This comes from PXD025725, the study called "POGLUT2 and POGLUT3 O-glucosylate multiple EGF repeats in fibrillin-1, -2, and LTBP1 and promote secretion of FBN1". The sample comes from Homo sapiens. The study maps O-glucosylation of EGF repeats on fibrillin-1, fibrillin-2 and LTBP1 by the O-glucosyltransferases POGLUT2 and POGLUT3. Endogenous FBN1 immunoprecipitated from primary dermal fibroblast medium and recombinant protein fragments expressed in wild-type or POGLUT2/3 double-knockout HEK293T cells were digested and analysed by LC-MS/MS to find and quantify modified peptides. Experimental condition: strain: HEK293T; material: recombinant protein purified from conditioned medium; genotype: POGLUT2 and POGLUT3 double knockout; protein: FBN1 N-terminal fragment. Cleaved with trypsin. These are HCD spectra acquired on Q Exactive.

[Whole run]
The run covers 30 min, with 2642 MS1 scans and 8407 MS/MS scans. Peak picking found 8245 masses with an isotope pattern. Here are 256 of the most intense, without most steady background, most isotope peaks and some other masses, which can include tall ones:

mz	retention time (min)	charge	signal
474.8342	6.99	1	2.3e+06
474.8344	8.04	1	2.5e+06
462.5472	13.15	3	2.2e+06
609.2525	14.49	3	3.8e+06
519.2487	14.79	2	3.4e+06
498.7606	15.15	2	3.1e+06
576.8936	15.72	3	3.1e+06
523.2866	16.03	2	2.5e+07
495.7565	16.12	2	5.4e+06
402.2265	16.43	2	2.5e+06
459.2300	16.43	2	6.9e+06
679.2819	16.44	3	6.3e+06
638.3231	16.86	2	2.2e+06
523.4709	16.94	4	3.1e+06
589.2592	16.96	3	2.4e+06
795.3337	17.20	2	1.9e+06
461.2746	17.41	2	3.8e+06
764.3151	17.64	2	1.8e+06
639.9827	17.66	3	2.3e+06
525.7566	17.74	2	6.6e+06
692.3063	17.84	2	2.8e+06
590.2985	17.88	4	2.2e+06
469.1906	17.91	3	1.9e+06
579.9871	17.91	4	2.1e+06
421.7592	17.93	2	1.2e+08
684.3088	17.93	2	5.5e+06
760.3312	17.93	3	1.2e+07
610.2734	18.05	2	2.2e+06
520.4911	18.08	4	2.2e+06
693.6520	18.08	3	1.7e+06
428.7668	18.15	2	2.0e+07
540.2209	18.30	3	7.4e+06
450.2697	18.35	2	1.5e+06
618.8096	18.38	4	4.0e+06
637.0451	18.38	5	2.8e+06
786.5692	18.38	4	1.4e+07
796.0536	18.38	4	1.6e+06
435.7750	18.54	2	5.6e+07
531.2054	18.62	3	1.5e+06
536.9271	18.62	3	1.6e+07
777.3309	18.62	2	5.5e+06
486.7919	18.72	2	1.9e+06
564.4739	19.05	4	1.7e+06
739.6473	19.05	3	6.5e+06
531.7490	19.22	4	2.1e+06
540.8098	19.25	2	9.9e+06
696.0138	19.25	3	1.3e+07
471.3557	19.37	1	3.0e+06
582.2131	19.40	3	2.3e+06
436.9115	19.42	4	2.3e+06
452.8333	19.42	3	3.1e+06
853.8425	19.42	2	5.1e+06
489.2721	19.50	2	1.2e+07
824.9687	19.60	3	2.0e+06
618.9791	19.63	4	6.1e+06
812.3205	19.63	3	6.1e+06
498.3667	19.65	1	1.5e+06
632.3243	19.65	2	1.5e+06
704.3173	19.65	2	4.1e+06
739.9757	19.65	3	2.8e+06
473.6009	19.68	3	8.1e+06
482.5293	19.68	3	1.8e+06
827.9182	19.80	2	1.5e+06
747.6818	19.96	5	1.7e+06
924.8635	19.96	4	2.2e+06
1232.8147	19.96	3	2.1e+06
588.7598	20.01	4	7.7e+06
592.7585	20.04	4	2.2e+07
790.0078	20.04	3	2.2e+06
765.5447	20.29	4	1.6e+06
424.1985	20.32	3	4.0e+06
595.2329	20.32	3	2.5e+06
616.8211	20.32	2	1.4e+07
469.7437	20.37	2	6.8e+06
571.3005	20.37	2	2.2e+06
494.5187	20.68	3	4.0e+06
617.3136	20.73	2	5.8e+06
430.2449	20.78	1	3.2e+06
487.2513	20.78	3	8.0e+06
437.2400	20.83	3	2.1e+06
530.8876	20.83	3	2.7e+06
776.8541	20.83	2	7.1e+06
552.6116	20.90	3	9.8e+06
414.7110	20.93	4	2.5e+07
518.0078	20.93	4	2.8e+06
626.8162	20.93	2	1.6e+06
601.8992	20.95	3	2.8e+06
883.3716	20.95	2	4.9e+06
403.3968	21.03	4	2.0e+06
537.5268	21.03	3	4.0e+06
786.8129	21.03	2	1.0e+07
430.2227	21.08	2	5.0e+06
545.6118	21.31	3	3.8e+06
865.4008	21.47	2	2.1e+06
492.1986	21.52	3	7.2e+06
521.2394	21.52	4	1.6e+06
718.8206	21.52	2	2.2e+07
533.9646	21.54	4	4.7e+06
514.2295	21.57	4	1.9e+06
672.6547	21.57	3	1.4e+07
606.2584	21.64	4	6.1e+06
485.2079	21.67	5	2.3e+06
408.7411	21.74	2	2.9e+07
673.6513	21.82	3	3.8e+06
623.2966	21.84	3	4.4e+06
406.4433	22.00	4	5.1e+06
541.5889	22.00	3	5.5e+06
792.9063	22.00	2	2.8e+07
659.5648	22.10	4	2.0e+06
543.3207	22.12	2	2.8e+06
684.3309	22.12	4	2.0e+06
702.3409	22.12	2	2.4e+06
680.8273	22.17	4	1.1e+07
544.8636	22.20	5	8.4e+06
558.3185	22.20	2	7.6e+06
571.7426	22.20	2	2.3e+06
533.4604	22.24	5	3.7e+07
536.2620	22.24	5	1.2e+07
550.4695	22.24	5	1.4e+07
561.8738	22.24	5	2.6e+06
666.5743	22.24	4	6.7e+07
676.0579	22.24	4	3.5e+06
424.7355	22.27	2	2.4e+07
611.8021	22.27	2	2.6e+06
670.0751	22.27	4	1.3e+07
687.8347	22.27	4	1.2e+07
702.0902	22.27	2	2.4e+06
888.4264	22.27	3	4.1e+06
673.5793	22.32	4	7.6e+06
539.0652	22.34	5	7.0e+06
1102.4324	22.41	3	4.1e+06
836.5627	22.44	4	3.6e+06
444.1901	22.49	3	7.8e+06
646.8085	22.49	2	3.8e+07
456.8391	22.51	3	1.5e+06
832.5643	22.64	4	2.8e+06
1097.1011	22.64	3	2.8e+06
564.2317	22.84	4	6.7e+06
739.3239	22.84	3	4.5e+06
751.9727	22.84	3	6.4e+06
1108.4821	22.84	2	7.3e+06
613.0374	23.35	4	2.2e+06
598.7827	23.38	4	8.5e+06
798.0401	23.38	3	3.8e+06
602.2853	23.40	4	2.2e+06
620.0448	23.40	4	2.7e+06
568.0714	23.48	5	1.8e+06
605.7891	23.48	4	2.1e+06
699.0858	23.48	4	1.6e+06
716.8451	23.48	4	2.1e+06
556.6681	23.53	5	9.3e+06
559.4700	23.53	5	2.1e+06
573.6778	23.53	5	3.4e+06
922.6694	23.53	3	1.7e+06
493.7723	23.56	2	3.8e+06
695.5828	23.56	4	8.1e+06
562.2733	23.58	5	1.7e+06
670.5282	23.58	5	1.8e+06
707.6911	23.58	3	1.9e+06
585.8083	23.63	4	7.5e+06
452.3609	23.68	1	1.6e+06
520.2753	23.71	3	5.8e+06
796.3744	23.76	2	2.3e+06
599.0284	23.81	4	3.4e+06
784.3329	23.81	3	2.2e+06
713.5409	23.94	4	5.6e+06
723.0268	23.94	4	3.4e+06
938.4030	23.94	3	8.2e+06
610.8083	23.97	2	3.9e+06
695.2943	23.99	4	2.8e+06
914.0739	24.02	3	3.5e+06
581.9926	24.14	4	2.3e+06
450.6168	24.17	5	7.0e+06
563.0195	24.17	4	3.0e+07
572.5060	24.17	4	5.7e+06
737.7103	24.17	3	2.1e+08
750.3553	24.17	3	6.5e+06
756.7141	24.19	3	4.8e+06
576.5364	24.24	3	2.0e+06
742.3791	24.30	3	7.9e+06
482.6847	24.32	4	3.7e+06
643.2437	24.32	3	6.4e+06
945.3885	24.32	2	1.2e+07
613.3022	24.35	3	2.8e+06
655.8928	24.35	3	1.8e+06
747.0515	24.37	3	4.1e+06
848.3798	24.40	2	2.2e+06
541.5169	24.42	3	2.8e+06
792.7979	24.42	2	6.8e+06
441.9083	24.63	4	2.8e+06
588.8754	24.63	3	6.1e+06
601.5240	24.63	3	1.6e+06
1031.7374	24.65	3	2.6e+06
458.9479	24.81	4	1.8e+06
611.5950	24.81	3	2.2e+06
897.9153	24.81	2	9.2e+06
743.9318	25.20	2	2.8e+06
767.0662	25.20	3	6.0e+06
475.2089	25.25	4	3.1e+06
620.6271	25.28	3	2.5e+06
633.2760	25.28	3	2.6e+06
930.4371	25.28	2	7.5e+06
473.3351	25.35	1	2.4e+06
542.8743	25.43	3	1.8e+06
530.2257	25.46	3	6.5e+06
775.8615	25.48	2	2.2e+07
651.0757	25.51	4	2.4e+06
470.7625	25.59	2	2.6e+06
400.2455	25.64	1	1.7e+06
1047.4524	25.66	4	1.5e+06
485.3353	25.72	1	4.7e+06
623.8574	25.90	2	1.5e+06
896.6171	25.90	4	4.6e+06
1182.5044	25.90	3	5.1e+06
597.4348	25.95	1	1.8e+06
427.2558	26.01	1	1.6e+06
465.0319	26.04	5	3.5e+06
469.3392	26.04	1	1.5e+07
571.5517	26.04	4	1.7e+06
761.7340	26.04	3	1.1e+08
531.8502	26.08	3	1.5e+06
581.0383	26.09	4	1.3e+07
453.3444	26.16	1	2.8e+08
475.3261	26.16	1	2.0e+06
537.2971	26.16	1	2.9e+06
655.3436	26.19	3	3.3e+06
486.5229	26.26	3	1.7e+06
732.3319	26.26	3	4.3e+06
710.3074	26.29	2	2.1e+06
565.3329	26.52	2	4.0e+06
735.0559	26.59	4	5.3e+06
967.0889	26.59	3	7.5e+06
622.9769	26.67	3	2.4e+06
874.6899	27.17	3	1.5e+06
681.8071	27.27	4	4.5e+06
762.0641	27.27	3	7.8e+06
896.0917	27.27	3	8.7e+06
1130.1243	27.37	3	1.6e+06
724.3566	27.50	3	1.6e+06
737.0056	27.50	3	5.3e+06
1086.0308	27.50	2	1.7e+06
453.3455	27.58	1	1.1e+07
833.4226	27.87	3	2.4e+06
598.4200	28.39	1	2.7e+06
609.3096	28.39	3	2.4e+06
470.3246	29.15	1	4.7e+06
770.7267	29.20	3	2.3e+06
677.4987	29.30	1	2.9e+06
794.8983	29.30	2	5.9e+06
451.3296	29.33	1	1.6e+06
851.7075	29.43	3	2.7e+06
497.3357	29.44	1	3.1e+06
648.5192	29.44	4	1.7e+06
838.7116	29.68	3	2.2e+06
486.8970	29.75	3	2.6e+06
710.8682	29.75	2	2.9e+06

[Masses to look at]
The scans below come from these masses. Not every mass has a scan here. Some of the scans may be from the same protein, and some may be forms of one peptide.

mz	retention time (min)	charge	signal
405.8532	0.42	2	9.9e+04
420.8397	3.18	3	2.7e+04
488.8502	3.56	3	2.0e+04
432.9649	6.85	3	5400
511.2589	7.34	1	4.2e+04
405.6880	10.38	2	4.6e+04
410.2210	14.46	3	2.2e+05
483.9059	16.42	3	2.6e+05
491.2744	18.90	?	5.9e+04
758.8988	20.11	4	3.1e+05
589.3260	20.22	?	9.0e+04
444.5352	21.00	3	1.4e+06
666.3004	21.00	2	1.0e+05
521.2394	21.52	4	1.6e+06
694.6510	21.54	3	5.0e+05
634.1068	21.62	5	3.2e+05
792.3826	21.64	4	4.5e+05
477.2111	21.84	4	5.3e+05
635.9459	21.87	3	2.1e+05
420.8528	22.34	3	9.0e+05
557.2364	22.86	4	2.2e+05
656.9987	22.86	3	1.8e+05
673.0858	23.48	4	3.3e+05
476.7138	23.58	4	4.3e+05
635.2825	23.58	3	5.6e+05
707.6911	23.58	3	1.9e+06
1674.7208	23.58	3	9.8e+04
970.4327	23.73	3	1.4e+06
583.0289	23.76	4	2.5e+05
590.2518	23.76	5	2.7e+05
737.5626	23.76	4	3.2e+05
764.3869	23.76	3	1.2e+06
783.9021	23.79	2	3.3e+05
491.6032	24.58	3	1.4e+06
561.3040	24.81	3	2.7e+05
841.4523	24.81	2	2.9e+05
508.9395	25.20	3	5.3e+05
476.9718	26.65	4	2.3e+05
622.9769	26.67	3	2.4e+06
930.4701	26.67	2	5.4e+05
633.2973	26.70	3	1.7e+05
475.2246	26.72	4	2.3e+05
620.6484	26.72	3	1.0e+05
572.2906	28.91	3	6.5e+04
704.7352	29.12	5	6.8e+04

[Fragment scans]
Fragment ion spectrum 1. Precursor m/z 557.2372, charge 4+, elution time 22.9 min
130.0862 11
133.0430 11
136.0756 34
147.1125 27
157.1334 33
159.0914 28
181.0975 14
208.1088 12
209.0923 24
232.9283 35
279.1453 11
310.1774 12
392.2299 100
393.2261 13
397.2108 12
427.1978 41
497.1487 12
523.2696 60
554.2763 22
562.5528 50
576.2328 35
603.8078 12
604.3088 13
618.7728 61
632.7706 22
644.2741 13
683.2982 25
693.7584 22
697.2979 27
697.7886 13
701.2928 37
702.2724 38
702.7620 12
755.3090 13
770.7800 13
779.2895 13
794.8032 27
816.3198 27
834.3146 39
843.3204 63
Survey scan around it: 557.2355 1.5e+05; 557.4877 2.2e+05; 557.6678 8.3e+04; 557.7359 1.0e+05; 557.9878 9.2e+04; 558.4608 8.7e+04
Peak labels:
y1 +K 147.1125
y2 +Y 310.1774
y3 +S 397.2108
y5 +SC[+57.0215] 644.2741
y6 +G 701.2928
y7 +D 816.3198
y12++ 702.2724
y14++ +GQ 794.8032
y15++ +P 843.3204
y1-NH3 130.0862
y12-NH3++ 693.7584
y15-H2O++ 834.3146
b2-H2O 208.1088
b2-NH3 209.0923
b3-H2O 279.1453
b4-H2O 392.2299
b5-H2O 523.2696
C(cam) immonium 133.0430
Y immonium 136.0756
First choice: QPAIMPGQSYGLEDGSC[+57.0215]SYK with a calcium ion in place of two protons (+37.947 Da); the site is not settled
Posterior probability: 40%
Other contenders: another sequence or form, probability 60%
Source protein: Heterogeneous nuclear ribonucleoprotein L (HNRNPL, P14866), if the peptide is right

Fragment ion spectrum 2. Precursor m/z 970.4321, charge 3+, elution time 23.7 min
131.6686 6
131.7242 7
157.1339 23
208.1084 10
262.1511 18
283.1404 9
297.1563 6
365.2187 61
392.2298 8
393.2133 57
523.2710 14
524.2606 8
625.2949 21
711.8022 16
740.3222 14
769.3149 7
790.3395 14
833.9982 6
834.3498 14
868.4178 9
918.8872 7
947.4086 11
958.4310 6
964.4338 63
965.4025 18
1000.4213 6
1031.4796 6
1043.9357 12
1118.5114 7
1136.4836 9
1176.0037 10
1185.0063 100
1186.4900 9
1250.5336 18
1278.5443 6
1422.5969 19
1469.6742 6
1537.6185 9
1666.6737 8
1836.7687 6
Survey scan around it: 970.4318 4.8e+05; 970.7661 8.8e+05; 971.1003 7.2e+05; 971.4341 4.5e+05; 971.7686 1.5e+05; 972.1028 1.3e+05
Peak labels:
y2 +SR 262.1511
y5 +FSE 625.2949
y6 +D 740.3222
y7 +K 868.4178
y8 +Y 1031.4796
y9 +S 1118.5114
y10 +C[+57.0215] 1278.5443
y12 +GS 1422.5969
y12++ 711.8022
y13 +D 1537.6185
y13++ 769.3149
y14 +E 1666.6737
y16 +GL 1836.7687
y16++ 918.8872
y17++ +Y 1000.4213
y18++ +S 1043.9357
y20++ +GQ 1136.4836
y21++ +P 1185.0063
y22++ +M 1250.5336
b3 +QPA 297.1563
y21-H2O++ 1176.0037
b2-H2O 208.1084
b4-H2O 392.2298
b4-NH3 393.2133
b5-H2O 523.2710
b14-H2O 1469.6742
prec-H2O+++ 964.4338
int. PGQ 283.1404
First choice: QPAIMPGQSYGLEDGSC[+57.0215]SYKDFSESR
Posterior probability: 99%
Source protein: Heterogeneous nuclear ribonucleoprotein L (HNRNPL, P14866)

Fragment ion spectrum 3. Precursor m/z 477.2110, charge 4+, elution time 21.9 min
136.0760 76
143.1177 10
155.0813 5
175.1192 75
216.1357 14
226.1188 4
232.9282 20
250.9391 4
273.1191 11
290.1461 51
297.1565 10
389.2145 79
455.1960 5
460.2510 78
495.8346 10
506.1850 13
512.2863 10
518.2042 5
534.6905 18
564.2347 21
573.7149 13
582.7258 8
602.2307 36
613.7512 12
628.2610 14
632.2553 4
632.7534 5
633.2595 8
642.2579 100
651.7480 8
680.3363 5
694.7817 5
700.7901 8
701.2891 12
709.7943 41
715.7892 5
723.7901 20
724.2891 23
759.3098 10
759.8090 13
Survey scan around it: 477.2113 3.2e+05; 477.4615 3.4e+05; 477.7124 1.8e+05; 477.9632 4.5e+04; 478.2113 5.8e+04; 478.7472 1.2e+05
Peak labels:
y1 +R 175.1192
y2 +D 290.1461
y3 +V 389.2145
y4 +A 460.2510
y6 +GY 680.3363
y9++ +MAD[+37.9469] 518.2042
y10++ +E 582.7258
y11++ +V 632.2553
b2 +SK 216.1357
b6 512.2863
b12++ 613.7512
b13++ +G 642.2579
b14++ +Y 723.7901
b15++ +A 759.3098
y2-NH3 273.1191
y10-H2O++ 573.7149
y13-H2O++ 724.2891
y14-H2O++ 759.8090
b13-H2O++ 633.2595
int. PG 155.0813
int. PGA 226.1188
int. PGAA 297.1565
Y immonium 136.0760
y11++ iso1 632.7534
First choice: SKPGAAMVEMADGYAVDR plus a calcium ion in place of two protons (+37.947 Da), site not determined
Posterior probability: 90%
Source protein: Heterogeneous nuclear ribonucleoprotein L (HNRNPL, P14866)

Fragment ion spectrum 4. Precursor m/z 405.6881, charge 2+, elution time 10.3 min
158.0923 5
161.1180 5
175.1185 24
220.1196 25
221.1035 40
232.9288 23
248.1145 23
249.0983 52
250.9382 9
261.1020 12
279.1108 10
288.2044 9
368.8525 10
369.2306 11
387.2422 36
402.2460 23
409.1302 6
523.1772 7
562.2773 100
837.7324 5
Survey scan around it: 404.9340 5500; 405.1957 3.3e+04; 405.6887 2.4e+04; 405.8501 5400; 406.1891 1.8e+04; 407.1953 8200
Peak labels:
y1 +R 175.1185
y5 562.2773
b2 +[-17.0265]-QH 249.0983
y1-NH3 158.0923
a2 221.1035
First choice: [-17.0265]-QHVAGC[+57.0215]R
Posterior probability: 80%
Other contenders: another sequence or form, probability 20%
Source protein: DNA damage up-regulated protein (CTBP1-DT, C0HM98), if the peptide is right

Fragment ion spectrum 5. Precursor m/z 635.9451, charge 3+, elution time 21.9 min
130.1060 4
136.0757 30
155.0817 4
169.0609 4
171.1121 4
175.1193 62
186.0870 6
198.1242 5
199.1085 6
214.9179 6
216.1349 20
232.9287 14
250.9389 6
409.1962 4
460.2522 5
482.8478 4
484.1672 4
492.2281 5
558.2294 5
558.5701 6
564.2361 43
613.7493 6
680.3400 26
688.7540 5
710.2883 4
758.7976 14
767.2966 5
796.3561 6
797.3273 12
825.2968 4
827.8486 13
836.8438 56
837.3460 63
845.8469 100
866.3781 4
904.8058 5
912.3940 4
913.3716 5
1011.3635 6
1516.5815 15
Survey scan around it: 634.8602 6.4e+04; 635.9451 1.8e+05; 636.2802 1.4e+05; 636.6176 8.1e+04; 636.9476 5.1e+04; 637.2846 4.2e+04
Peak labels:
y1 +R 175.1193
y4 +AVD 460.2522
y6 +GY 680.3400
y15++ 797.3273
y16++ +P 845.8469
y16+++ 564.2361
b2 +SK 216.1349
b12++ 613.7493
y16-H2O++ 836.8438
b2-H2O 198.1242
b2-NH3 199.1085
int. PG 155.0817
int. AV 171.1121
Y immonium 136.0757
y16-H2O++ iso1 837.3460
First choice: SKPGAAMVEMADGYAVDR with a calcium ion in place of two protons (+37.947 Da) (unlocalised)
Posterior probability: 40%
Other contenders: another sequence or form, probability 60%
Source protein: Heterogeneous nuclear ribonucleoprotein L (HNRNPL, P14866), if the peptide is right

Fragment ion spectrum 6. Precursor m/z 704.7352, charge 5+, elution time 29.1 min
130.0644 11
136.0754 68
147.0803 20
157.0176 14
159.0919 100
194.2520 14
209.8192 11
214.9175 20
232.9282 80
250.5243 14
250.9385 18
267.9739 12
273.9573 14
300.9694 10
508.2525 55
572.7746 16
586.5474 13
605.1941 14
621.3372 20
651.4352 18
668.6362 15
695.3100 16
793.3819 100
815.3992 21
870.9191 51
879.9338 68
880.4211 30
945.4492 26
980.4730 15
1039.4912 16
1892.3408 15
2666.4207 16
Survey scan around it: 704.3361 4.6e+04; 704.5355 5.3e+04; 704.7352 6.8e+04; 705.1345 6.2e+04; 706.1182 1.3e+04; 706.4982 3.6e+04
Peak labels:
y14++ 815.3992
y15++ +E 879.9338
y16++ +M 945.4492
b4 508.2525
b5 +L 621.3372
b7 +GD 793.3819
y15-H2O++ 870.9191
Y immonium 136.0754
W immonium 159.0919
First choice: RSTYLGDWYSVNWMEDSDVEDLTKETLHK picked at isotope +2
Posterior probability: 60%
Other contenders: another sequence or form, probability 40%
Source protein: Legumain (LGMN, Q99538), if the peptide is right

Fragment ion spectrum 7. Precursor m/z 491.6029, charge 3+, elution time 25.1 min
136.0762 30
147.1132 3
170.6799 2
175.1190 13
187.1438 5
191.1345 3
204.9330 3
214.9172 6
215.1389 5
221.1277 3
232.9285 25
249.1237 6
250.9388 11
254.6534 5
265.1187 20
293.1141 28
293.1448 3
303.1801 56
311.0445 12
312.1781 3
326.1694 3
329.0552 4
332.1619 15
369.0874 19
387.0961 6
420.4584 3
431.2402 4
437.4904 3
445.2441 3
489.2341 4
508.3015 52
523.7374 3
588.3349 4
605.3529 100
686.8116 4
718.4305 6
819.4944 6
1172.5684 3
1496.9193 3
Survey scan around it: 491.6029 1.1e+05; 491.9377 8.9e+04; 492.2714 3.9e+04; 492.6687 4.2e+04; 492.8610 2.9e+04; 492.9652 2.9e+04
Peak labels:
y1 +R 175.1190
y2 +H 312.1781
y4 +PV 508.3015
y4++ 254.6534
y5 +P 605.3529
y5++ 303.1801
y6 +L 718.4305
b2 +YE 293.1141
b4-H2O 489.2341
a2 265.1187
int. IT-CO 187.1438
int. IT 215.1389
int. TF-CO 221.1277
int. TF 249.1237
int. PPVH 431.2402
Y immonium 136.0762
First choice: YEITFTLPPVHR
Posterior probability: 99%
Source protein: Adipose-secreted signaling protein (ADISSP, Q9GZN8)

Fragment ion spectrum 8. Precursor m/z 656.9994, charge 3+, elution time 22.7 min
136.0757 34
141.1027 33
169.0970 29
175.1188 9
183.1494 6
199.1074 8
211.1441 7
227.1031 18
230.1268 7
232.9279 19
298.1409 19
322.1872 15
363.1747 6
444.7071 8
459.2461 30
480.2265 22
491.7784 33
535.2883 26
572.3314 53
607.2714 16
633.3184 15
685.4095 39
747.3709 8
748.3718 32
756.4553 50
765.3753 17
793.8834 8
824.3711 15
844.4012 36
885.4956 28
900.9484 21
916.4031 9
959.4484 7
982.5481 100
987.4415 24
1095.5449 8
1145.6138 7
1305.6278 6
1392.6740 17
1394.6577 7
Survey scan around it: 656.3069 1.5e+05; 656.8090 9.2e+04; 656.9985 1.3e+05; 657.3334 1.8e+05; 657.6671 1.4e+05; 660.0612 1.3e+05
Peak labels:
y1 +R 175.1188
y2 +F 322.1872
y3 +H 459.2461
y3++ 230.1268
y4 +L 572.3314
y5 +L 685.4095
y6 +A 756.4553
y7 +E 885.4956
y8 +P 982.5481
y8++ 491.7784
y9 +Y 1145.6138
y10 +C[+57.0215] 1305.6278
y11 +S 1392.6740
y12++ +H 765.3753
y13++ +G 793.8834
y14++ +T 844.4012
y15++ +L 900.9484
y16+++ +P 633.3184
b2 +AP 169.0970
b8 824.3711
b9 +Y 987.4415
b11++ +PE 607.2714
a2 141.1027
int. PL-CO 183.1494
int. PE-CO 199.1074
int. PL 211.1441
int. PE 227.1031
int. PEA 298.1409
Y immonium 136.0757
First choice: APLTGHSC[+57.0215]YPEALLHFR
Posterior probability: 99%
Source protein: Legumain (LGMN, Q99538)

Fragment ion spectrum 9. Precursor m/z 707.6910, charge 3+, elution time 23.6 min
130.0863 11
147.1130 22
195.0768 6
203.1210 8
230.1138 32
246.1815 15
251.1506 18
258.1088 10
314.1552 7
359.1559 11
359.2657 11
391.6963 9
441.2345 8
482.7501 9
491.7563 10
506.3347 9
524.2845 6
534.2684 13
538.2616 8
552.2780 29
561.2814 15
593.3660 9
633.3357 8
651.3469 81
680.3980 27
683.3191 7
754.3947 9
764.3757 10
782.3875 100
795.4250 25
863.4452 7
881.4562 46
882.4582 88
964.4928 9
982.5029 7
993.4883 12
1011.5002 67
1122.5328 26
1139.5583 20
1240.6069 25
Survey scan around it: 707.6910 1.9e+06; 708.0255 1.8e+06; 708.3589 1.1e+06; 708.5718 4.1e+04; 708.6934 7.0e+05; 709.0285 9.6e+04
Peak labels:
y1 +K 147.1130
y2 +V 246.1815
y3 +L 359.2657
y4 +F 506.3347
y5 +S 593.3660
y6 +S 680.3980
y7 +D 795.4250
y8 +S 882.4582
y9 +E 1011.5002
y10 +Q 1139.5583
y11 +T 1240.6069
b2 +LH 251.1506
b5 +DSV 552.2780
b6 +V 651.3469
b7 +M 782.3875
b7++ 391.6963
b8 +V 881.4562
b8++ 441.2345
b9 +T 982.5029
b9++ 491.7563
y1-NH3 130.0863
y9-H2O 993.4883
y10-NH3 1122.5328
y10-H2O++ 561.2814
b5-H2O 534.2684
b6-H2O 633.3357
b7-H2O 764.3757
b8-H2O 863.4452
b9-H2O 964.4928
b9-H2O++ 482.7501
a5 524.2845
a7 754.3947
int. TQ 230.1138
int. QE 258.1088
int. TQE 359.1559
First choice: LHDSVVMVTQESDSSFLVK
Posterior probability: 98%
Source protein: Adipose-secreted signaling protein (ADISSP, Q9GZN8)

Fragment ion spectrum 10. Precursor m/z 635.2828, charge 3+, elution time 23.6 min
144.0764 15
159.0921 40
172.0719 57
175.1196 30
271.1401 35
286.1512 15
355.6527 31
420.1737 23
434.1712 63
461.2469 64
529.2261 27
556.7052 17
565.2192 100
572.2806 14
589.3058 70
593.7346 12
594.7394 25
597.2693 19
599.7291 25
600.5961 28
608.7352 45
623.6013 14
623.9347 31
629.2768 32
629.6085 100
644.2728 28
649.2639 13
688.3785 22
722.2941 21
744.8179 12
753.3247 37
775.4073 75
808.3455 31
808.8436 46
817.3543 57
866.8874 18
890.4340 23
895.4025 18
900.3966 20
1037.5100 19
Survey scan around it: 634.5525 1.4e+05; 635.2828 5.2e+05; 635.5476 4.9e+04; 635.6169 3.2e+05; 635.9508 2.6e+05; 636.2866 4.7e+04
Peak labels:
y1 +R 175.1196
y4 +SAQ 461.2469
y5 +Q 589.3058
y6 +V 688.3785
y7 +S 775.4073
y8 +D 890.4340
y9 +F 1037.5100
y13++ 753.3247
y14++ +Q 817.3543
y15++ +V 866.8874
y16++ +G 895.4025
y16+++ 597.2693
b2 +NG 172.0719
b3 +V 271.1401
y2-NH3 286.1512
y5-NH3 572.2806
y13-NH3++ 744.8179
y14-H2O++ 808.3455
y14-NH3++ 808.8436
a2 144.0764
prec-H2O+++ 629.2768
prec-NH3+++ 629.6085
First choice: NGVQAMVEFDSVQSAQR, carrying a calcium ion in place of two protons (+37.947 Da) at an undetermined site
Posterior probability: 90%
Source protein: Heterogeneous nuclear ribonucleoprotein L (HNRNPL, P14866)

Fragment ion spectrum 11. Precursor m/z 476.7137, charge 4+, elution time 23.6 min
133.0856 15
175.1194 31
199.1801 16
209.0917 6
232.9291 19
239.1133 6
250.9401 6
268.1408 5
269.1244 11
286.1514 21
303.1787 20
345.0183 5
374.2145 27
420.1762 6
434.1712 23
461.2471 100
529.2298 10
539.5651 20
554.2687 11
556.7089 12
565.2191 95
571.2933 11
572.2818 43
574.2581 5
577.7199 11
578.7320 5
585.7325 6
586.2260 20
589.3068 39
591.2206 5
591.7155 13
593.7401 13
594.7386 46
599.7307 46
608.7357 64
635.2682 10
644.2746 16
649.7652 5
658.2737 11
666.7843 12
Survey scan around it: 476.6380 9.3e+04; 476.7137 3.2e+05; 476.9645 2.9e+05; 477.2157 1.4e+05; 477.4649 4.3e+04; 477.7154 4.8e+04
Peak labels:
y1 +R 175.1194
y2 +Q 303.1787
y3 +A 374.2145
y4 +S 461.2471
y5 +Q 589.3068
y2-NH3 286.1514
y5-H2O 571.2933
y5-NH3 572.2818
y10-H2O++ 593.7401
First choice: NGVQAMVEFDSVQSAQR with a calcium ion in place of two protons (+37.947 Da); the site is not settled
Posterior probability: 40%
Other contenders: another sequence or form, probability 60%
Source protein: Heterogeneous nuclear ribonucleoprotein L (HNRNPL, P14866), if the peptide is right

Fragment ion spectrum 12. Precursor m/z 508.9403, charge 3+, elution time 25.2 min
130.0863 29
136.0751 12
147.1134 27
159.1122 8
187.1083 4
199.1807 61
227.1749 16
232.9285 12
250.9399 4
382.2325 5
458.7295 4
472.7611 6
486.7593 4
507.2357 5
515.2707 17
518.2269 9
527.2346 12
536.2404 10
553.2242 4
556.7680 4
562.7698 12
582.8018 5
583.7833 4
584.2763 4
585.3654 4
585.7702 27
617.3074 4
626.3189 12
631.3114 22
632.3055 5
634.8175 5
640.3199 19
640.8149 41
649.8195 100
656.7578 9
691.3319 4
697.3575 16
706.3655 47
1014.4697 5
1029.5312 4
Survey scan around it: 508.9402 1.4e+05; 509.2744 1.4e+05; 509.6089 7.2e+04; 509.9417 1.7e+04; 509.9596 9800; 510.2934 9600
Peak labels: no ion series assigned
First choice: unknown

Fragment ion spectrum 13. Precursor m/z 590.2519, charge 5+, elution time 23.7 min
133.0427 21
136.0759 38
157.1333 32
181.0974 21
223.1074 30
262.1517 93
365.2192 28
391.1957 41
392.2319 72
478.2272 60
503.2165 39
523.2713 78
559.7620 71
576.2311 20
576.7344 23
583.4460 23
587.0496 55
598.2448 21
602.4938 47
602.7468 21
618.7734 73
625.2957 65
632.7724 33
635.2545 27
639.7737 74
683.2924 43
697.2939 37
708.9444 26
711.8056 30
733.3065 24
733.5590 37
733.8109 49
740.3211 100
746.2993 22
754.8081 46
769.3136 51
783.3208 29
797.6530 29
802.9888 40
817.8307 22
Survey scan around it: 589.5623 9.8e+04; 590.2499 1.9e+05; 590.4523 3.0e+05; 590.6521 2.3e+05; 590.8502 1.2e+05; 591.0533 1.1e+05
Peak labels:
y2 +SR 262.1517
y3 +E 391.1957
y4 +S 478.2272
y5 +F 625.2957
y6 +D 740.3211
y9++ +SYK 559.7620
y10++ +C[+57.0215] 639.7737
y11++ +S 683.2924
y12++ +G 711.8056
y13++ +D 769.3136
y18+++ 708.9444
y21+++ +PGQ 802.9888
b4-H2O 392.2319
b5-H2O 523.2713
C(cam) immonium 133.0427
Y immonium 136.0759
First choice: QPAIMPGQSYGLEDGSC[+57.0215]SYKDFSESR with a calcium ion in place of two protons (+37.947 Da) (unlocalised)
Posterior probability: 40%
Other contenders: another sequence or form, probability 60%
Source protein: Heterogeneous nuclear ribonucleoprotein L (HNRNPL, P14866), if the peptide is right

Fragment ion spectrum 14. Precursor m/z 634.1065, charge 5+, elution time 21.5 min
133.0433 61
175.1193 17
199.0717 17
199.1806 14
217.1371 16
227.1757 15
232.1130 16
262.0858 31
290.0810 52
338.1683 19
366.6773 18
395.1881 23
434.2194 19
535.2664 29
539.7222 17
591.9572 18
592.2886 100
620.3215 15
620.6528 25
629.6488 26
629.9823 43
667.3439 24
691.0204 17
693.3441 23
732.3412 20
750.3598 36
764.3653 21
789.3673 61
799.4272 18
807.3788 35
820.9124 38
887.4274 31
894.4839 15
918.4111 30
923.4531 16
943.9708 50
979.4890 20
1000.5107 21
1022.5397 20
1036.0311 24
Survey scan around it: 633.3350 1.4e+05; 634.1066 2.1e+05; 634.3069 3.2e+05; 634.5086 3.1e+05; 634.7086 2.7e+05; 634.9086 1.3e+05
Peak labels:
y1 +R 175.1193
y3 +C[+57.0215]V 434.2194
y4 +T 535.2664
y5 +G 592.2886
y7 +GT 750.3598
y8 +G 807.3788
b2 +C[+57.0215]E 290.0810
b15++ 887.4274
b15+++ 591.9572
b16++ +L 943.9708
b16+++ 629.6488
b17++ +L 1000.5107
b17+++ 667.3439
b18++ +A 1036.0311
b18+++ 691.0204
y6-H2O++ 338.1683
y7-H2O 732.3412
y7-H2O++ 366.6773
y8-H2O 789.3673
y8-H2O++ 395.1881
y9-H2O 918.4111
y10-H2O++ 539.7222
a1 133.0433
a2 262.0858
int. IL-CO 199.1806
int. IL 227.1757
b16+++ iso1 629.9823
First choice: C[+57.0215]EYSAHKEGVLKEEILLAC[+57.0215]EGGTGTC[+57.0215]VR
Posterior probability: 90%
Source protein: Adipose-secreted signaling protein (ADISSP, Q9GZN8)

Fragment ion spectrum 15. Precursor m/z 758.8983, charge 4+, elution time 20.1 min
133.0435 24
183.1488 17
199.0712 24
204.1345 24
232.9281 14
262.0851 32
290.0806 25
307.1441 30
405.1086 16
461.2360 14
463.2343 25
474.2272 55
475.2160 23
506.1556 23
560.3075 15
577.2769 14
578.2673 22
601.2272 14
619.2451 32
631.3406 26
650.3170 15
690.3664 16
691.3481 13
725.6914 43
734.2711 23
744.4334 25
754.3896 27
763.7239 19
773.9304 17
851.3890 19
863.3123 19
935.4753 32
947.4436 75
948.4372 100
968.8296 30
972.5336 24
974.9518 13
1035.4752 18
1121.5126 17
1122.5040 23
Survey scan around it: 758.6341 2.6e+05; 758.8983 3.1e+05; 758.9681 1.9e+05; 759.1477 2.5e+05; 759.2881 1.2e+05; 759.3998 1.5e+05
Peak labels: no ion series assigned
First choice: unidentified

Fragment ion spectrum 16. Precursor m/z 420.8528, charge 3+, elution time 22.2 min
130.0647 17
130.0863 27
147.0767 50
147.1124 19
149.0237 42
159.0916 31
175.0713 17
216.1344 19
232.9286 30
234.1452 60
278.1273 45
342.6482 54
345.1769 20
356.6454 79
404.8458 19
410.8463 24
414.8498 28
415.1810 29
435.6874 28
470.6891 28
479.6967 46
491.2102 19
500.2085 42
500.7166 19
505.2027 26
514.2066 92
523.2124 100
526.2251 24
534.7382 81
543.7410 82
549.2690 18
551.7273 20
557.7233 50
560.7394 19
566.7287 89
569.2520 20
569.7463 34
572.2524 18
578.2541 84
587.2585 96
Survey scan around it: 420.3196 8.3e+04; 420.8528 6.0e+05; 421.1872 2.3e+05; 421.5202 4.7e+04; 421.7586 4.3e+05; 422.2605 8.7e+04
Peak labels:
y1 +K 147.1124
y2 +S 234.1452
y4 +WE 549.2690
y9++ 543.7410
y10++ +S 587.2585
b2 +SS 175.0713
y1-NH3 130.0863
y2-H2O 216.1344
y3-H2O 345.1769
y9-H2O++ 534.7382
y10-H2O++ 578.2541
a2 147.0767
prec-H2O+++ 414.8498
W immonium 159.0916
prec-H2O+++ iso1 415.1810
First choice: SSSGLLEWESK, carrying a calcium ion in place of two protons (+37.947 Da) at an undetermined site
Posterior probability: 90%
Source protein: Heterogeneous nuclear ribonucleoprotein L (HNRNPL, P14866)

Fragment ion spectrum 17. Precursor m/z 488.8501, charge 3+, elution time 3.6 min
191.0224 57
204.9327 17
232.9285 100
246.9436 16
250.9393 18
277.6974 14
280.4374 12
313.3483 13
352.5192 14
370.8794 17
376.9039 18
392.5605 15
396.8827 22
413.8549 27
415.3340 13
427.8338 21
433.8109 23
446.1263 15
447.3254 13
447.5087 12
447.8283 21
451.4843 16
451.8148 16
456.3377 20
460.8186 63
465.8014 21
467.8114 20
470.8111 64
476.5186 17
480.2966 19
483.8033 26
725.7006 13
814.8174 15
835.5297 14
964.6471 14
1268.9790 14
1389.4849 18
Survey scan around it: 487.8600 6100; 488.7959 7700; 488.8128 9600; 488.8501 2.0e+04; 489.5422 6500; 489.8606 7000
Peak labels: no ion series assigned
First choice: unassigned

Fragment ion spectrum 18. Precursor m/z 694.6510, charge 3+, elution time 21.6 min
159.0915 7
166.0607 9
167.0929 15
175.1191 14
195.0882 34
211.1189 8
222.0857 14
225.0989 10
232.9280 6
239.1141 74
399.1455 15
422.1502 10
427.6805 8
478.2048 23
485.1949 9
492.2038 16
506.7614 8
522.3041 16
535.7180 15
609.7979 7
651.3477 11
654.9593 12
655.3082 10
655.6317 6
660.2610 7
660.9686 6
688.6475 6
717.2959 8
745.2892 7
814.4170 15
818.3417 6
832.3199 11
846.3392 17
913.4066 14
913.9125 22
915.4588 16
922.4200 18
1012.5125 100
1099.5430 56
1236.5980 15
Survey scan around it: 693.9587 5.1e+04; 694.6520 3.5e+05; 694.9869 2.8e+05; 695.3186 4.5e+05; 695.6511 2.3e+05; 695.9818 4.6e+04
Peak labels:
y1 +R 175.1191
y4 +YAL 522.3041
y5 +E 651.3477
y6 +Y 814.4170
y7 +T 915.4588
y8 +P 1012.5125
y8++ 506.7614
y9 +S 1099.5430
y10 +H 1236.5980
y14++ 922.4200
y15+++ +H 660.9686
b2 +TH 239.1141
b3 +C[+57.0215] 399.1455
b5 +FN 660.2610
b6 +W 846.3392
b7++ +H 492.2038
b8++ +S 535.7180
y10-H2O++ 609.7979
y14-H2O++ 913.4066
y14-NH3++ 913.9125
a2 211.1189
a6 818.3417
prec-H2O+++ 688.6475
int. HS 225.0989
int. C[+57.0215]FN 422.1502
W immonium 159.0915
First choice: THC[+57.0215]FNWHSPTYEYALR
Posterior probability: 99%
Source protein: Legumain (LGMN, Q99538)

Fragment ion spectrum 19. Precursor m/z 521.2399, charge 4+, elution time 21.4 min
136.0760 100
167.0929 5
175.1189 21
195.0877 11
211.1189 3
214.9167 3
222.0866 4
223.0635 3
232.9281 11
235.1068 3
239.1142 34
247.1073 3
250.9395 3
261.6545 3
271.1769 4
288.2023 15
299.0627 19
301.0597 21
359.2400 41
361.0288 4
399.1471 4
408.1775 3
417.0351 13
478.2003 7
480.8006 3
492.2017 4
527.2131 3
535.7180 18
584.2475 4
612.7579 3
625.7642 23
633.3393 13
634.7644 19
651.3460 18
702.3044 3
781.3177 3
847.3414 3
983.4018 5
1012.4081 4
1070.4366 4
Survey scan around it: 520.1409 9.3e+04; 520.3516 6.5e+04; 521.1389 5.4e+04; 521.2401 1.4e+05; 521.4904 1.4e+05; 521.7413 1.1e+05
The same neutral mass as scan 18, in a different charge state and at about the same time. The peaks in common include that scan's b2, b3, b7++, b8++, y1 and y5.
Peak labels:
y1 +R 175.1189
y2 +L 288.2023
y3 +A 359.2400
y4++ +Y 261.6545
y5 +E 651.3460
b2 +TH 239.1142
b3 +C[+57.0215] 399.1471
b7 983.4018
b7++ 492.2017
b8 +S 1070.4366
b8++ 535.7180
b9++ +P 584.2475
b10++ +T 634.7644
y2-NH3 271.1769
y5-H2O 633.3393
b8-NH3++ 527.2131
b10-H2O++ 625.7642
a2 211.1189
int. YA 235.1068
Y immonium 136.0760
First choice: THC[+57.0215]FNWHSPTYEYALR
Posterior probability: 99%
Source protein: Legumain (LGMN, Q99538)

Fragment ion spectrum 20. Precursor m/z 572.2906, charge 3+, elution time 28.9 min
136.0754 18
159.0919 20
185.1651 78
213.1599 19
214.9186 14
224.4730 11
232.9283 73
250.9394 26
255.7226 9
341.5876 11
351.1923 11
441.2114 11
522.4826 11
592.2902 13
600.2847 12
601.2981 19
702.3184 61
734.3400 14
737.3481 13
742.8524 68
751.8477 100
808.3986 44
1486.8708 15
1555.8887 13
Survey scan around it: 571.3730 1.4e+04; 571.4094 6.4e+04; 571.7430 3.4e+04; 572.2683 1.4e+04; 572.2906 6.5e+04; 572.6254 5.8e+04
Peak labels: no ion series assigned
First choice: unknown

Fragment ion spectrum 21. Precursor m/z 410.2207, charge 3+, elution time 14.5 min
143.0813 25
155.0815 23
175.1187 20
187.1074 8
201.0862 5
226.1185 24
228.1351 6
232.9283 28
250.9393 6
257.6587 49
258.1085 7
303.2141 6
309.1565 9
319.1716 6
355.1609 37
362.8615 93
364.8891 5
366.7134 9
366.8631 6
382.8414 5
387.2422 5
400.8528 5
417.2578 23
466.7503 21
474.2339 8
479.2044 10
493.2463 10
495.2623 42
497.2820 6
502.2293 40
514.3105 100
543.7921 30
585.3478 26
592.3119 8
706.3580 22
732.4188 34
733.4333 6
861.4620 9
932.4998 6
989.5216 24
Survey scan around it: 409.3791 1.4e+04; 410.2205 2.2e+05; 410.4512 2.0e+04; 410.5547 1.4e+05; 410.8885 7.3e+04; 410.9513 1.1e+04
Peak labels:
y1 +R 175.1187
y2 +K 303.2141
y3 +N 417.2578
y4 +P 514.3105
y4++ 257.6587
y5 +A 585.3478
y6 +F 732.4188
y6++ 366.7134
y7 +E 861.4620
y8 +A 932.4998
y8++ 466.7503
y9 +G 989.5216
y9++ 495.2623
y10++ +P 543.7921
y10+++ 362.8615
b2 +AA 143.0813
y4-NH3 497.2820
int. PG 155.0815
int. AE 201.0862
int. APG 226.1185
int. GAE 258.1085
int. PGAE 355.1609
int. PGAEF 502.2293
First choice: AAPGAEFAPNKR
Posterior probability: 99%
Source protein: Non-POU domain-containing octamer-binding protein (NONO, Q15233)

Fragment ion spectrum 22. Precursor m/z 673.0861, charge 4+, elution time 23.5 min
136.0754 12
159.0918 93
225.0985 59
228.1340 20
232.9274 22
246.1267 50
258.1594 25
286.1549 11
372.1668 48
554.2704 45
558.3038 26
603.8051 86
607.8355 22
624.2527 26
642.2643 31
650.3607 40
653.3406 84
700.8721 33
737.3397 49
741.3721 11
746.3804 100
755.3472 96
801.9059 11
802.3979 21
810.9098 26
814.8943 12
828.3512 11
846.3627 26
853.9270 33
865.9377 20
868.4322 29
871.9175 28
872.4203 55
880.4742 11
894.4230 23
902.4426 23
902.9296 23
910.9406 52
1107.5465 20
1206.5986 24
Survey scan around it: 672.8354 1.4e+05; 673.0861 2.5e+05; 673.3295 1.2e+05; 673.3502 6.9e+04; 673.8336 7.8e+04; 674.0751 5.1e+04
Peak labels: no ion series assigned
First choice: unidentified

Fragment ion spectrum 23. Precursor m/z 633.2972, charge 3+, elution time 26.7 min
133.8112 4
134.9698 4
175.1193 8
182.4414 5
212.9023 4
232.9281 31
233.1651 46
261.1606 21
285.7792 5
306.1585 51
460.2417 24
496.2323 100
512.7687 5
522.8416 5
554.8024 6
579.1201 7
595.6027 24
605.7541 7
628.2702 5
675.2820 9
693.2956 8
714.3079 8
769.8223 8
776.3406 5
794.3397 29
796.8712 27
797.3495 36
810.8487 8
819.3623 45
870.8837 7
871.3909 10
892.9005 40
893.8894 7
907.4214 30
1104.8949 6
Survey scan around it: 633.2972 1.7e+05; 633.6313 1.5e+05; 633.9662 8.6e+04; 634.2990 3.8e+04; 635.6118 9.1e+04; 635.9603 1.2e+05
Peak labels:
y1 +R 175.1193
y2 +M 306.1585
y5 +EEE 693.2956
y6 +T 794.3397
y7 +I 907.4214
y13++ 769.8223
y14++ +V 819.3623
y15++ +F 892.9005
y15+++ 595.6027
b2 +LF 261.1606
y5-H2O 675.2820
y14-NH3++ 810.8487
a2 233.1651
First choice: LFVGNLPPDITEEEMR with a calcium ion in place of two protons (+37.947 Da); the site is not settled
Posterior probability: 90%
Source protein: Non-POU domain-containing octamer-binding protein (NONO, Q15233)

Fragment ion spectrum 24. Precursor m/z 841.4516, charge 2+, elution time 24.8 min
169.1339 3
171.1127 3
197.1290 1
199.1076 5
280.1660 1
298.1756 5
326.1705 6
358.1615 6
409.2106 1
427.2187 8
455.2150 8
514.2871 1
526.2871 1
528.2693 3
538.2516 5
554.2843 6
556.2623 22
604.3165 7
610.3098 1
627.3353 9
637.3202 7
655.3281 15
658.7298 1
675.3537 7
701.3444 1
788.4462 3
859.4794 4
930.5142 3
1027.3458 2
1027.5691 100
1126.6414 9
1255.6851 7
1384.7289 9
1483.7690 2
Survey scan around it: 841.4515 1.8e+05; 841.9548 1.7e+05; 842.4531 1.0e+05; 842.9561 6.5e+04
Peak labels:
y5 604.3165
y6 +A 675.3537
y7 +I 788.4462
y8 +A 859.4794
y9 +A 930.5142
y10 +P 1027.5691
y10++ 514.2871
y11 +V 1126.6414
y12 +E 1255.6851
y13 +E 1384.7289
b2 +TP 199.1076
b3 +V 298.1756
b4 +E 427.2187
b5 +E 556.2623
b6 +V 655.3281
b3-H2O 280.1660
b4-H2O 409.2106
b5-H2O 538.2516
b6-H2O 637.3202
a2 171.1127
a5 528.2693
a6 627.3353
int. PV-CO 169.1339
int. PV 197.1290
int. PVE 326.1705
int. VEE 358.1615
int. PVEE 455.2150
int. PVEEV 554.2843
First choice: TPVEEVPAAIAPFQGR
Posterior probability: 99%
Source protein: Splicing factor 3B subunit 3 (SF3B3, Q15393)

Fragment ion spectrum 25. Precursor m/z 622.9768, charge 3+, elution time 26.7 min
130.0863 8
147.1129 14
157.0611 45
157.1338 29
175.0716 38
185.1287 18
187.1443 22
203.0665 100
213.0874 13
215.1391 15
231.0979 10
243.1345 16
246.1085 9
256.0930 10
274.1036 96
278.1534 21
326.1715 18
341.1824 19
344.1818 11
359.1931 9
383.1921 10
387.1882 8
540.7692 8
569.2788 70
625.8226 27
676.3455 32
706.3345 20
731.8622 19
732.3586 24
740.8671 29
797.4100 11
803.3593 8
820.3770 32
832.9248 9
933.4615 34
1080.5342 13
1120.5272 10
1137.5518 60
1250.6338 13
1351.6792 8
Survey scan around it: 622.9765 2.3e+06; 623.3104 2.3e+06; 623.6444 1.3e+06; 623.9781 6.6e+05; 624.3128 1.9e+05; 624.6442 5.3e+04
Peak labels:
y1 +K 147.1129
y2 +M 278.1534
y4 +YQ 569.2788
y5 +H 706.3345
y6 +N 820.3770
y7 +L 933.4615
y8 +F 1080.5342
y8++ 540.7692
y9 +G 1137.5518
y10 +L 1250.6338
y10++ 625.8226
y11 +T 1351.6792
y11++ 676.3455
y12++ +E 740.8671
y13++ +L 797.4100
y14++ +A 832.9248
b2 +SD 203.0665
b3 +A 274.1036
b4 +L 387.1882
y1-NH3 130.0863
y9-NH3 1120.5272
y12-H2O++ 731.8622
y12-NH3++ 732.3586
b3-H2O 256.0930
a2 175.0716
a3 246.1085
a4 359.1931
int. AL-CO 157.1338
int. AL 185.1287
int. TL-CO 187.1443
int. ET-H2O 213.0874
int. TL 215.1391
int. ET 231.0979
int. LE 243.1345
int. LET-H2O 326.1715
int. LET 344.1818
First choice: SDALETLGFLNHYQMK
Posterior probability: 99%
Source protein: Heterogeneous nuclear ribonucleoprotein L (HNRNPL, P14866)

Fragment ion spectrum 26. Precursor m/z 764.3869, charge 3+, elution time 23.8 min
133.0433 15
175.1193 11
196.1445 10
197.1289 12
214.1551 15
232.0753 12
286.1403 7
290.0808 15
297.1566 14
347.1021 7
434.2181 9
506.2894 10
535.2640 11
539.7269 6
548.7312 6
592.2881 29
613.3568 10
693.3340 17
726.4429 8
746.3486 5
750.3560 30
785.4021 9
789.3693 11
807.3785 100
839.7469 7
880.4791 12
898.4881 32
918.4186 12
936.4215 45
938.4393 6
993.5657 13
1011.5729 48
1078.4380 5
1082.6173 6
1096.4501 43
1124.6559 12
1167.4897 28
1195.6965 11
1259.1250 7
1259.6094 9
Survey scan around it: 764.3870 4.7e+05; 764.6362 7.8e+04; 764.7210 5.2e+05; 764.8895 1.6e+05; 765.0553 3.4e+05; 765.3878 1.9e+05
Against scan 14, the neutral mass is about 875.36 Da lighter. The peaks in common include that scan's y1, y3, y4, y5, y7 and y8. Shifted by that mass, divided by the ion's charge: that scan's b16++ to 506.2894 (b9++ here).
Peak labels:
y1 +R 175.1193
y3 +C[+57.0215]V 434.2181
y4 +T 535.2640
y5 +G 592.2881
y6 +T 693.3340
y7 +G 750.3560
y8 +G 807.3785
y9 +E 936.4215
y10 +C[+57.0215] 1096.4501
y10++ 548.7312
y11 +A 1167.4897
b3 +EGV 286.1403
b7 785.4021
b8 +I 898.4881
b9 +L 1011.5729
b9++ 506.2894
b10 +L 1124.6559
b11 +A 1195.6965
y8-H2O 789.3693
y9-H2O 918.4186
y10-H2O 1078.4380
y10-H2O++ 539.7269
b8-H2O 880.4791
b9-H2O 993.5657
int. AC[+57.0215] 232.0753
int. C[+57.0215]E 290.0808
int. C[+57.0215]EG 347.1021
C(cam) immonium 133.0433
First choice: EGVLKEEILLAC[+57.0215]EGGTGTC[+57.0215]VR
Posterior probability: 99%
Source protein: Adipose-secreted signaling protein (ADISSP, Q9GZN8)

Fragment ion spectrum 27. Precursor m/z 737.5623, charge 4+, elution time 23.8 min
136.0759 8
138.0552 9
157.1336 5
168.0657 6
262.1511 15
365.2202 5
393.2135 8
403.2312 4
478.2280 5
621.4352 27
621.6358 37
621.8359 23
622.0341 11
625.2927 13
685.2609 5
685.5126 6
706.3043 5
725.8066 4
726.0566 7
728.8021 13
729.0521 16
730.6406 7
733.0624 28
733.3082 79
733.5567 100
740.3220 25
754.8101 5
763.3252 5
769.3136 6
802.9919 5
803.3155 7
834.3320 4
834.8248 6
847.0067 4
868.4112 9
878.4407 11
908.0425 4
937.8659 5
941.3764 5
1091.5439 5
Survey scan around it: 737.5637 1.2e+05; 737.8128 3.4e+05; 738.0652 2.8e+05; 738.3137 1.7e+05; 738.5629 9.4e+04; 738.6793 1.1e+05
Peak labels:
y2 +SR 262.1511
y4 +SE 478.2280
y5 +F 625.2927
y6 +D 740.3220
y7 +K 868.4112
y13++ 769.3136
y16++ +GLE[+37.9469] 937.8659
y21+++ 802.9919
y24+++ +AIM 908.0425
b4-NH3 393.2135
prec-H2O++++ 733.0624
prec-NH3++++ 733.3082
Y immonium 136.0759
prec-NH3++++ iso1 733.5567
First choice: QPAIMPGQSYGLEDGSC[+57.0215]SYKDFSESR with a calcium ion in place of two protons (+37.947 Da) (unlocalised)
Posterior probability: 40%
Other contenders: another sequence or form, probability 60%
Source protein: Heterogeneous nuclear ribonucleoprotein L (HNRNPL, P14866), if the peptide is right

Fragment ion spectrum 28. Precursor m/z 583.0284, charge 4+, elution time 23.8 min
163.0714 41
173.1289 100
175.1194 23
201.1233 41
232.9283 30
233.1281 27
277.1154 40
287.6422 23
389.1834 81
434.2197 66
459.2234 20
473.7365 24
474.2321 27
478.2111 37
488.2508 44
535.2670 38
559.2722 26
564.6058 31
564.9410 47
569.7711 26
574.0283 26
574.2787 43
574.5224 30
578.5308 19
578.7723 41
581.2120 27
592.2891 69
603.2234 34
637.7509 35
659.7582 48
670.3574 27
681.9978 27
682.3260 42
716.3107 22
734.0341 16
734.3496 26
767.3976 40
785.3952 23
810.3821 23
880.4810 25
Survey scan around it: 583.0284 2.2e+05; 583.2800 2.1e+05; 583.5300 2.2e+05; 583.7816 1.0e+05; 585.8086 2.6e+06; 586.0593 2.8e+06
Peak labels:
y1 +R 175.1194
y3 +C[+57.0215]V 434.2197
y4 +T 535.2670
y5 +G 592.2891
y11++ 603.2234
y13++ +LL 716.3107
y18+++ 681.9978
y5-H2O 574.2787
y5-H2O++ 287.6422
b7-H2O 767.3976
b8-H2O 880.4810
prec-H2O++++ 578.5308
prec-NH3++++ 578.7723
y18+++ iso1 682.3260
First choice: EGVLKEEILLAC[+57.0215]EGGTGTC[+57.0215]VR, carrying a calcium ion in place of two protons (+37.947 Da) at an undetermined site
Posterior probability: 40%
Other contenders: another sequence or form, probability 60%
Source protein: Adipose-secreted signaling protein (ADISSP, Q9GZN8), if the peptide is right

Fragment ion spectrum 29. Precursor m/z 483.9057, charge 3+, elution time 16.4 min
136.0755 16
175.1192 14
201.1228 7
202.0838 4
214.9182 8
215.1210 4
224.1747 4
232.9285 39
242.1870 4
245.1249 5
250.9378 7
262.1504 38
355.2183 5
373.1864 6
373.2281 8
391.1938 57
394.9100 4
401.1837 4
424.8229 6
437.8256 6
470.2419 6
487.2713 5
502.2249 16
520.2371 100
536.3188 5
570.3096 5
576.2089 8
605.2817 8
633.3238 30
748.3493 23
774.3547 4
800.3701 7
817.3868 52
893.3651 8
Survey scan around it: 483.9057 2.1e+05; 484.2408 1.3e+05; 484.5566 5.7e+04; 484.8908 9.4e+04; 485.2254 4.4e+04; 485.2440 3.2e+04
Peak labels:
y1 +R 175.1192
y2 +S 262.1504
y3 +E 391.1938
y4 +E 520.2371
y5 +L 633.3238
y6 +D 748.3493
b2 +KL 242.1870
b3 +M 373.2281
b4 +N 487.2713
b7 +TND 817.3868
y2-NH3 245.1249
y3-H2O 373.1864
y4-H2O 502.2249
b2-H2O 224.1747
b3-H2O 355.2183
b4-NH3 470.2419
b5-H2O 570.3096
b7-NH3 800.3701
First choice: KLMNTNDLEESR
Posterior probability: 99%
Source protein: Legumain (LGMN, Q99538)

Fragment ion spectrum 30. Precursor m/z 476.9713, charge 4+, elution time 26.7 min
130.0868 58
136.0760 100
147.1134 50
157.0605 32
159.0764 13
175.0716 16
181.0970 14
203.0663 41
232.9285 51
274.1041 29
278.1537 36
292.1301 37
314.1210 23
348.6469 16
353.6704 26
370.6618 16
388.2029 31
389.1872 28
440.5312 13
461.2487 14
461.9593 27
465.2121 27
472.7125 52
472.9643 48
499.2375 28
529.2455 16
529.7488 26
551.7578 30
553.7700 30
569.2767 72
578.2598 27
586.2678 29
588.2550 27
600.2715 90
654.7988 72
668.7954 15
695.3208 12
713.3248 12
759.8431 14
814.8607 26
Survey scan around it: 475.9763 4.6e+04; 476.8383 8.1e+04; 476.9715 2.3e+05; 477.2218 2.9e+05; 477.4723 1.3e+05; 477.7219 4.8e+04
Peak labels: no ion series assigned
First choice: not identified

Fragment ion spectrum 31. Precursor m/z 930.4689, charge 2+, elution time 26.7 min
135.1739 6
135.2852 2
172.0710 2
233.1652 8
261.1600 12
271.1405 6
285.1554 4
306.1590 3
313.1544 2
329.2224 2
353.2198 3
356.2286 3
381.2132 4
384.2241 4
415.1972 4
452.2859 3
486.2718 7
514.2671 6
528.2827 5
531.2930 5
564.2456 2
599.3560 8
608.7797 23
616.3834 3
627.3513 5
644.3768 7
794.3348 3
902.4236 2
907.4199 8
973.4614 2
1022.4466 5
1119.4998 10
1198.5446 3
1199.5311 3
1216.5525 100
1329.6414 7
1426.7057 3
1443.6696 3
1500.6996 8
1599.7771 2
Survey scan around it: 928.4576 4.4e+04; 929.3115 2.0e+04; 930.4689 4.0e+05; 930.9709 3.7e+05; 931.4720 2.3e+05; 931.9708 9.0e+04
Compared with scan 23, this peptide measures about 37.95 Da lighter. Shared peaks include that scan's b2, y2, y6 and y7.
Peak labels:
y2 +MR 306.1590
y4 +EE 564.2456
y6 +TE 794.3348
y7 +I 907.4199
y8 +D 1022.4466
y9 +P 1119.4998
y10 +P 1216.5525
y10++ 608.7797
y11 +L 1329.6414
y12 +N 1443.6696
y13 +G 1500.6996
y14 +V 1599.7771
b2 +LF 261.1600
b5 +VGN 531.2930
b6 +L 644.3768
y10-H2O 1198.5446
y10-NH3 1199.5311
b5-NH3 514.2671
b6-NH3 627.3513
a2 233.1652
a6 616.3834
int. GN 172.0710
int. VGN 271.1405
int. GNL 285.1554
int. VGNL 384.2241
First choice: LFVGNLPPDITEEEMR
Posterior probability: 99%
Source protein: Non-POU domain-containing octamer-binding protein (NONO, Q15233)

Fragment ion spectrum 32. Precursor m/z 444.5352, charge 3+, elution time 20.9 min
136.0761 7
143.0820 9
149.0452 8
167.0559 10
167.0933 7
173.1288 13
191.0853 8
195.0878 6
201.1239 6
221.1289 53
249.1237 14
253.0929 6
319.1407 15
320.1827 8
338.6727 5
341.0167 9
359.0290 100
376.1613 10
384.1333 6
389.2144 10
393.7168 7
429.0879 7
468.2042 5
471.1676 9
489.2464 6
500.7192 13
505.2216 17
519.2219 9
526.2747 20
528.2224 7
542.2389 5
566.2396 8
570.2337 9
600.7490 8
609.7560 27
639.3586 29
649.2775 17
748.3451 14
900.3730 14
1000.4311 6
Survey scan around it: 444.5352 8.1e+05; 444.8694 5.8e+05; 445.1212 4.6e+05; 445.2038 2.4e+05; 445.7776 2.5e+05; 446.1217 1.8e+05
Peak labels:
y2 +HY 319.1407
y3 +G 376.1613
y4 +L 489.2464
y5 +C[+57.0215] 649.2775
y6 +V 748.3451
y8 +DH 1000.4311
y8++ 500.7192
y9++ +M 566.2396
y10++ +S 609.7560
b2 +LS 201.1239
y10-H2O++ 600.7490
a2 173.1288
int. MDH 384.1333
int. C[+57.0215]LGH 468.2042
int. SMDH 471.1676
Y immonium 136.0761
First choice: LSMDHVC[+57.0215]LGHY
Posterior probability: 99%
Source protein: Legumain (LGMN, Q99538)

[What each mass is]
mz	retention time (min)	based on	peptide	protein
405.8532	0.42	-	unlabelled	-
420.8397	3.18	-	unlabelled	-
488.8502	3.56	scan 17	unlabelled	-
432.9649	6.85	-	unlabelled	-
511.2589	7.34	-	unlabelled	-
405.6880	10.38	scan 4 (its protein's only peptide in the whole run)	[-17.0265]-QHVAGC[+57.0215]R (uncertain)	CTBP1-DT, if the peptide is right (rests on one peptide)
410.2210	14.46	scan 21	AAPGAEFAPNKR	NONO
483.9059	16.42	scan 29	KLMNTNDLEESR	LGMN
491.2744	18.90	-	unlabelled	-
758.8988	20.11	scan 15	unlabelled	-
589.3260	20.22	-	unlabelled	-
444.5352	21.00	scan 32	LSMDHVC[+57.0215]LGHY	LGMN
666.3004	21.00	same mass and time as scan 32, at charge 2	LSMDHVC[+57.0215]LGHY	LGMN
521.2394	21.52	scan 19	THC[+57.0215]FNWHSPTYEYALR	LGMN
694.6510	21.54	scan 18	THC[+57.0215]FNWHSPTYEYALR	LGMN
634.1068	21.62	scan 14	C[+57.0215]EYSAHKEGVLKEEILLAC[+57.0215]EGGTGTC[+57.0215]VR	ADISSP
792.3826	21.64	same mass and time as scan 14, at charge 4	C[+57.0215]EYSAHKEGVLKEEILLAC[+57.0215]EGGTGTC[+57.0215]VR	ADISSP
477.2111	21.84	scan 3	SKPGAAMVEMADGYAVDR with a calcium ion in place of two protons (+37.947 Da); the site is not settled	HNRNPL
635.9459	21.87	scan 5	SKPGAAMVEMADGYAVDR plus a calcium ion in place of two protons (+37.947 Da), site not determined (only a guess)	HNRNPL, if the peptide is right
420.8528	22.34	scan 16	SSSGLLEWESK with a calcium ion in place of two protons (+37.947 Da); the site is not settled	HNRNPL
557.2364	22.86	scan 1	QPAIMPGQSYGLEDGSC[+57.0215]SYK with a calcium ion in place of two protons (+37.947 Da); the site is not settled (only a guess)	HNRNPL, if the peptide is right
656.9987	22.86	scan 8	APLTGHSC[+57.0215]YPEALLHFR	LGMN
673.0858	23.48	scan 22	unlabelled	-
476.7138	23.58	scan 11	NGVQAMVEFDSVQSAQR and a calcium ion in place of two protons (+37.947 Da), position not fixed by the fragments (only a guess)	HNRNPL, if the peptide is right
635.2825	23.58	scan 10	NGVQAMVEFDSVQSAQR + a calcium ion in place of two protons (+37.947 Da) (site open)	HNRNPL
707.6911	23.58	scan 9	LHDSVVMVTQESDSSFLVK	ADISSP
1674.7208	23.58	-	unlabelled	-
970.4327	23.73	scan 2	QPAIMPGQSYGLEDGSC[+57.0215]SYKDFSESR	HNRNPL
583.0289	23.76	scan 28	EGVLKEEILLAC[+57.0215]EGGTGTC[+57.0215]VR, carrying a calcium ion in place of two protons (+37.947 Da) at an undetermined site (only a guess)	ADISSP, if the peptide is right
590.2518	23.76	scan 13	QPAIMPGQSYGLEDGSC[+57.0215]SYKDFSESR and a calcium ion in place of two protons (+37.947 Da), position not fixed by the fragments (only a guess)	HNRNPL, if the peptide is right
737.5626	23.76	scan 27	QPAIMPGQSYGLEDGSC[+57.0215]SYKDFSESR plus a calcium ion in place of two protons (+37.947 Da), site not determined (only a guess)	HNRNPL, if the peptide is right
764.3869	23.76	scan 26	EGVLKEEILLAC[+57.0215]EGGTGTC[+57.0215]VR	ADISSP
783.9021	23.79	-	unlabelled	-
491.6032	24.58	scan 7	YEITFTLPPVHR	ADISSP
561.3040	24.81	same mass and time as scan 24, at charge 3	TPVEEVPAAIAPFQGR	SF3B3
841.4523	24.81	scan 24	TPVEEVPAAIAPFQGR	SF3B3
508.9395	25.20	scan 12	unlabelled	-
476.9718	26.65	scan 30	unlabelled	-
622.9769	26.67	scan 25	SDALETLGFLNHYQMK	HNRNPL
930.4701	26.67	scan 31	LFVGNLPPDITEEEMR	NONO
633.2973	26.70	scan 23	LFVGNLPPDITEEEMR, carrying a calcium ion in place of two protons (+37.947 Da) at an undetermined site	NONO
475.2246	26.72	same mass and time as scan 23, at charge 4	LFVGNLPPDITEEEMR plus a calcium ion in place of two protons (+37.947 Da), site not determined	NONO
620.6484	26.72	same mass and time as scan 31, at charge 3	LFVGNLPPDITEEEMR	NONO
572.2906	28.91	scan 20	unlabelled	-
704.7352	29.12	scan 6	RSTYLGDWYSVNWMEDSDVEDLTKETLHK picked at isotope +2 (uncertain)	LGMN, if the peptide is right

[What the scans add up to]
- Scans 2, 3, 10, 16 and 25: 5 peptides of Heterogeneous nuclear ribonucleoprotein L (HNRNPL, P14866). These scans cover residues 230-246, 417-434, 456-481 and 542-568 of its 589 residues. Scans 1, 5, 11, 13 and 27 may belong here too.
- Scans 7, 9, 14 and 26: 4 peptides of Adipose-secreted signaling protein (ADISSP, Q9GZN8). These scans cover residues 36-54, 64-75 and 106-133 of its 174 residues. Scan 28 may belong here too.
- Scans 8, 18, 19, 29 and 32: 4 peptides of Legumain (LGMN, Q99538). These scans cover residues 318-329, 371-403 and 423-433 of its 433 residues. Scan 6 may belong here too.
- Scans 21, 23 and 31: 2 peptides of Non-POU domain-containing octamer-binding protein (NONO, Q15233). These scans cover residues 76-91 and 457-468 of its 471 residues.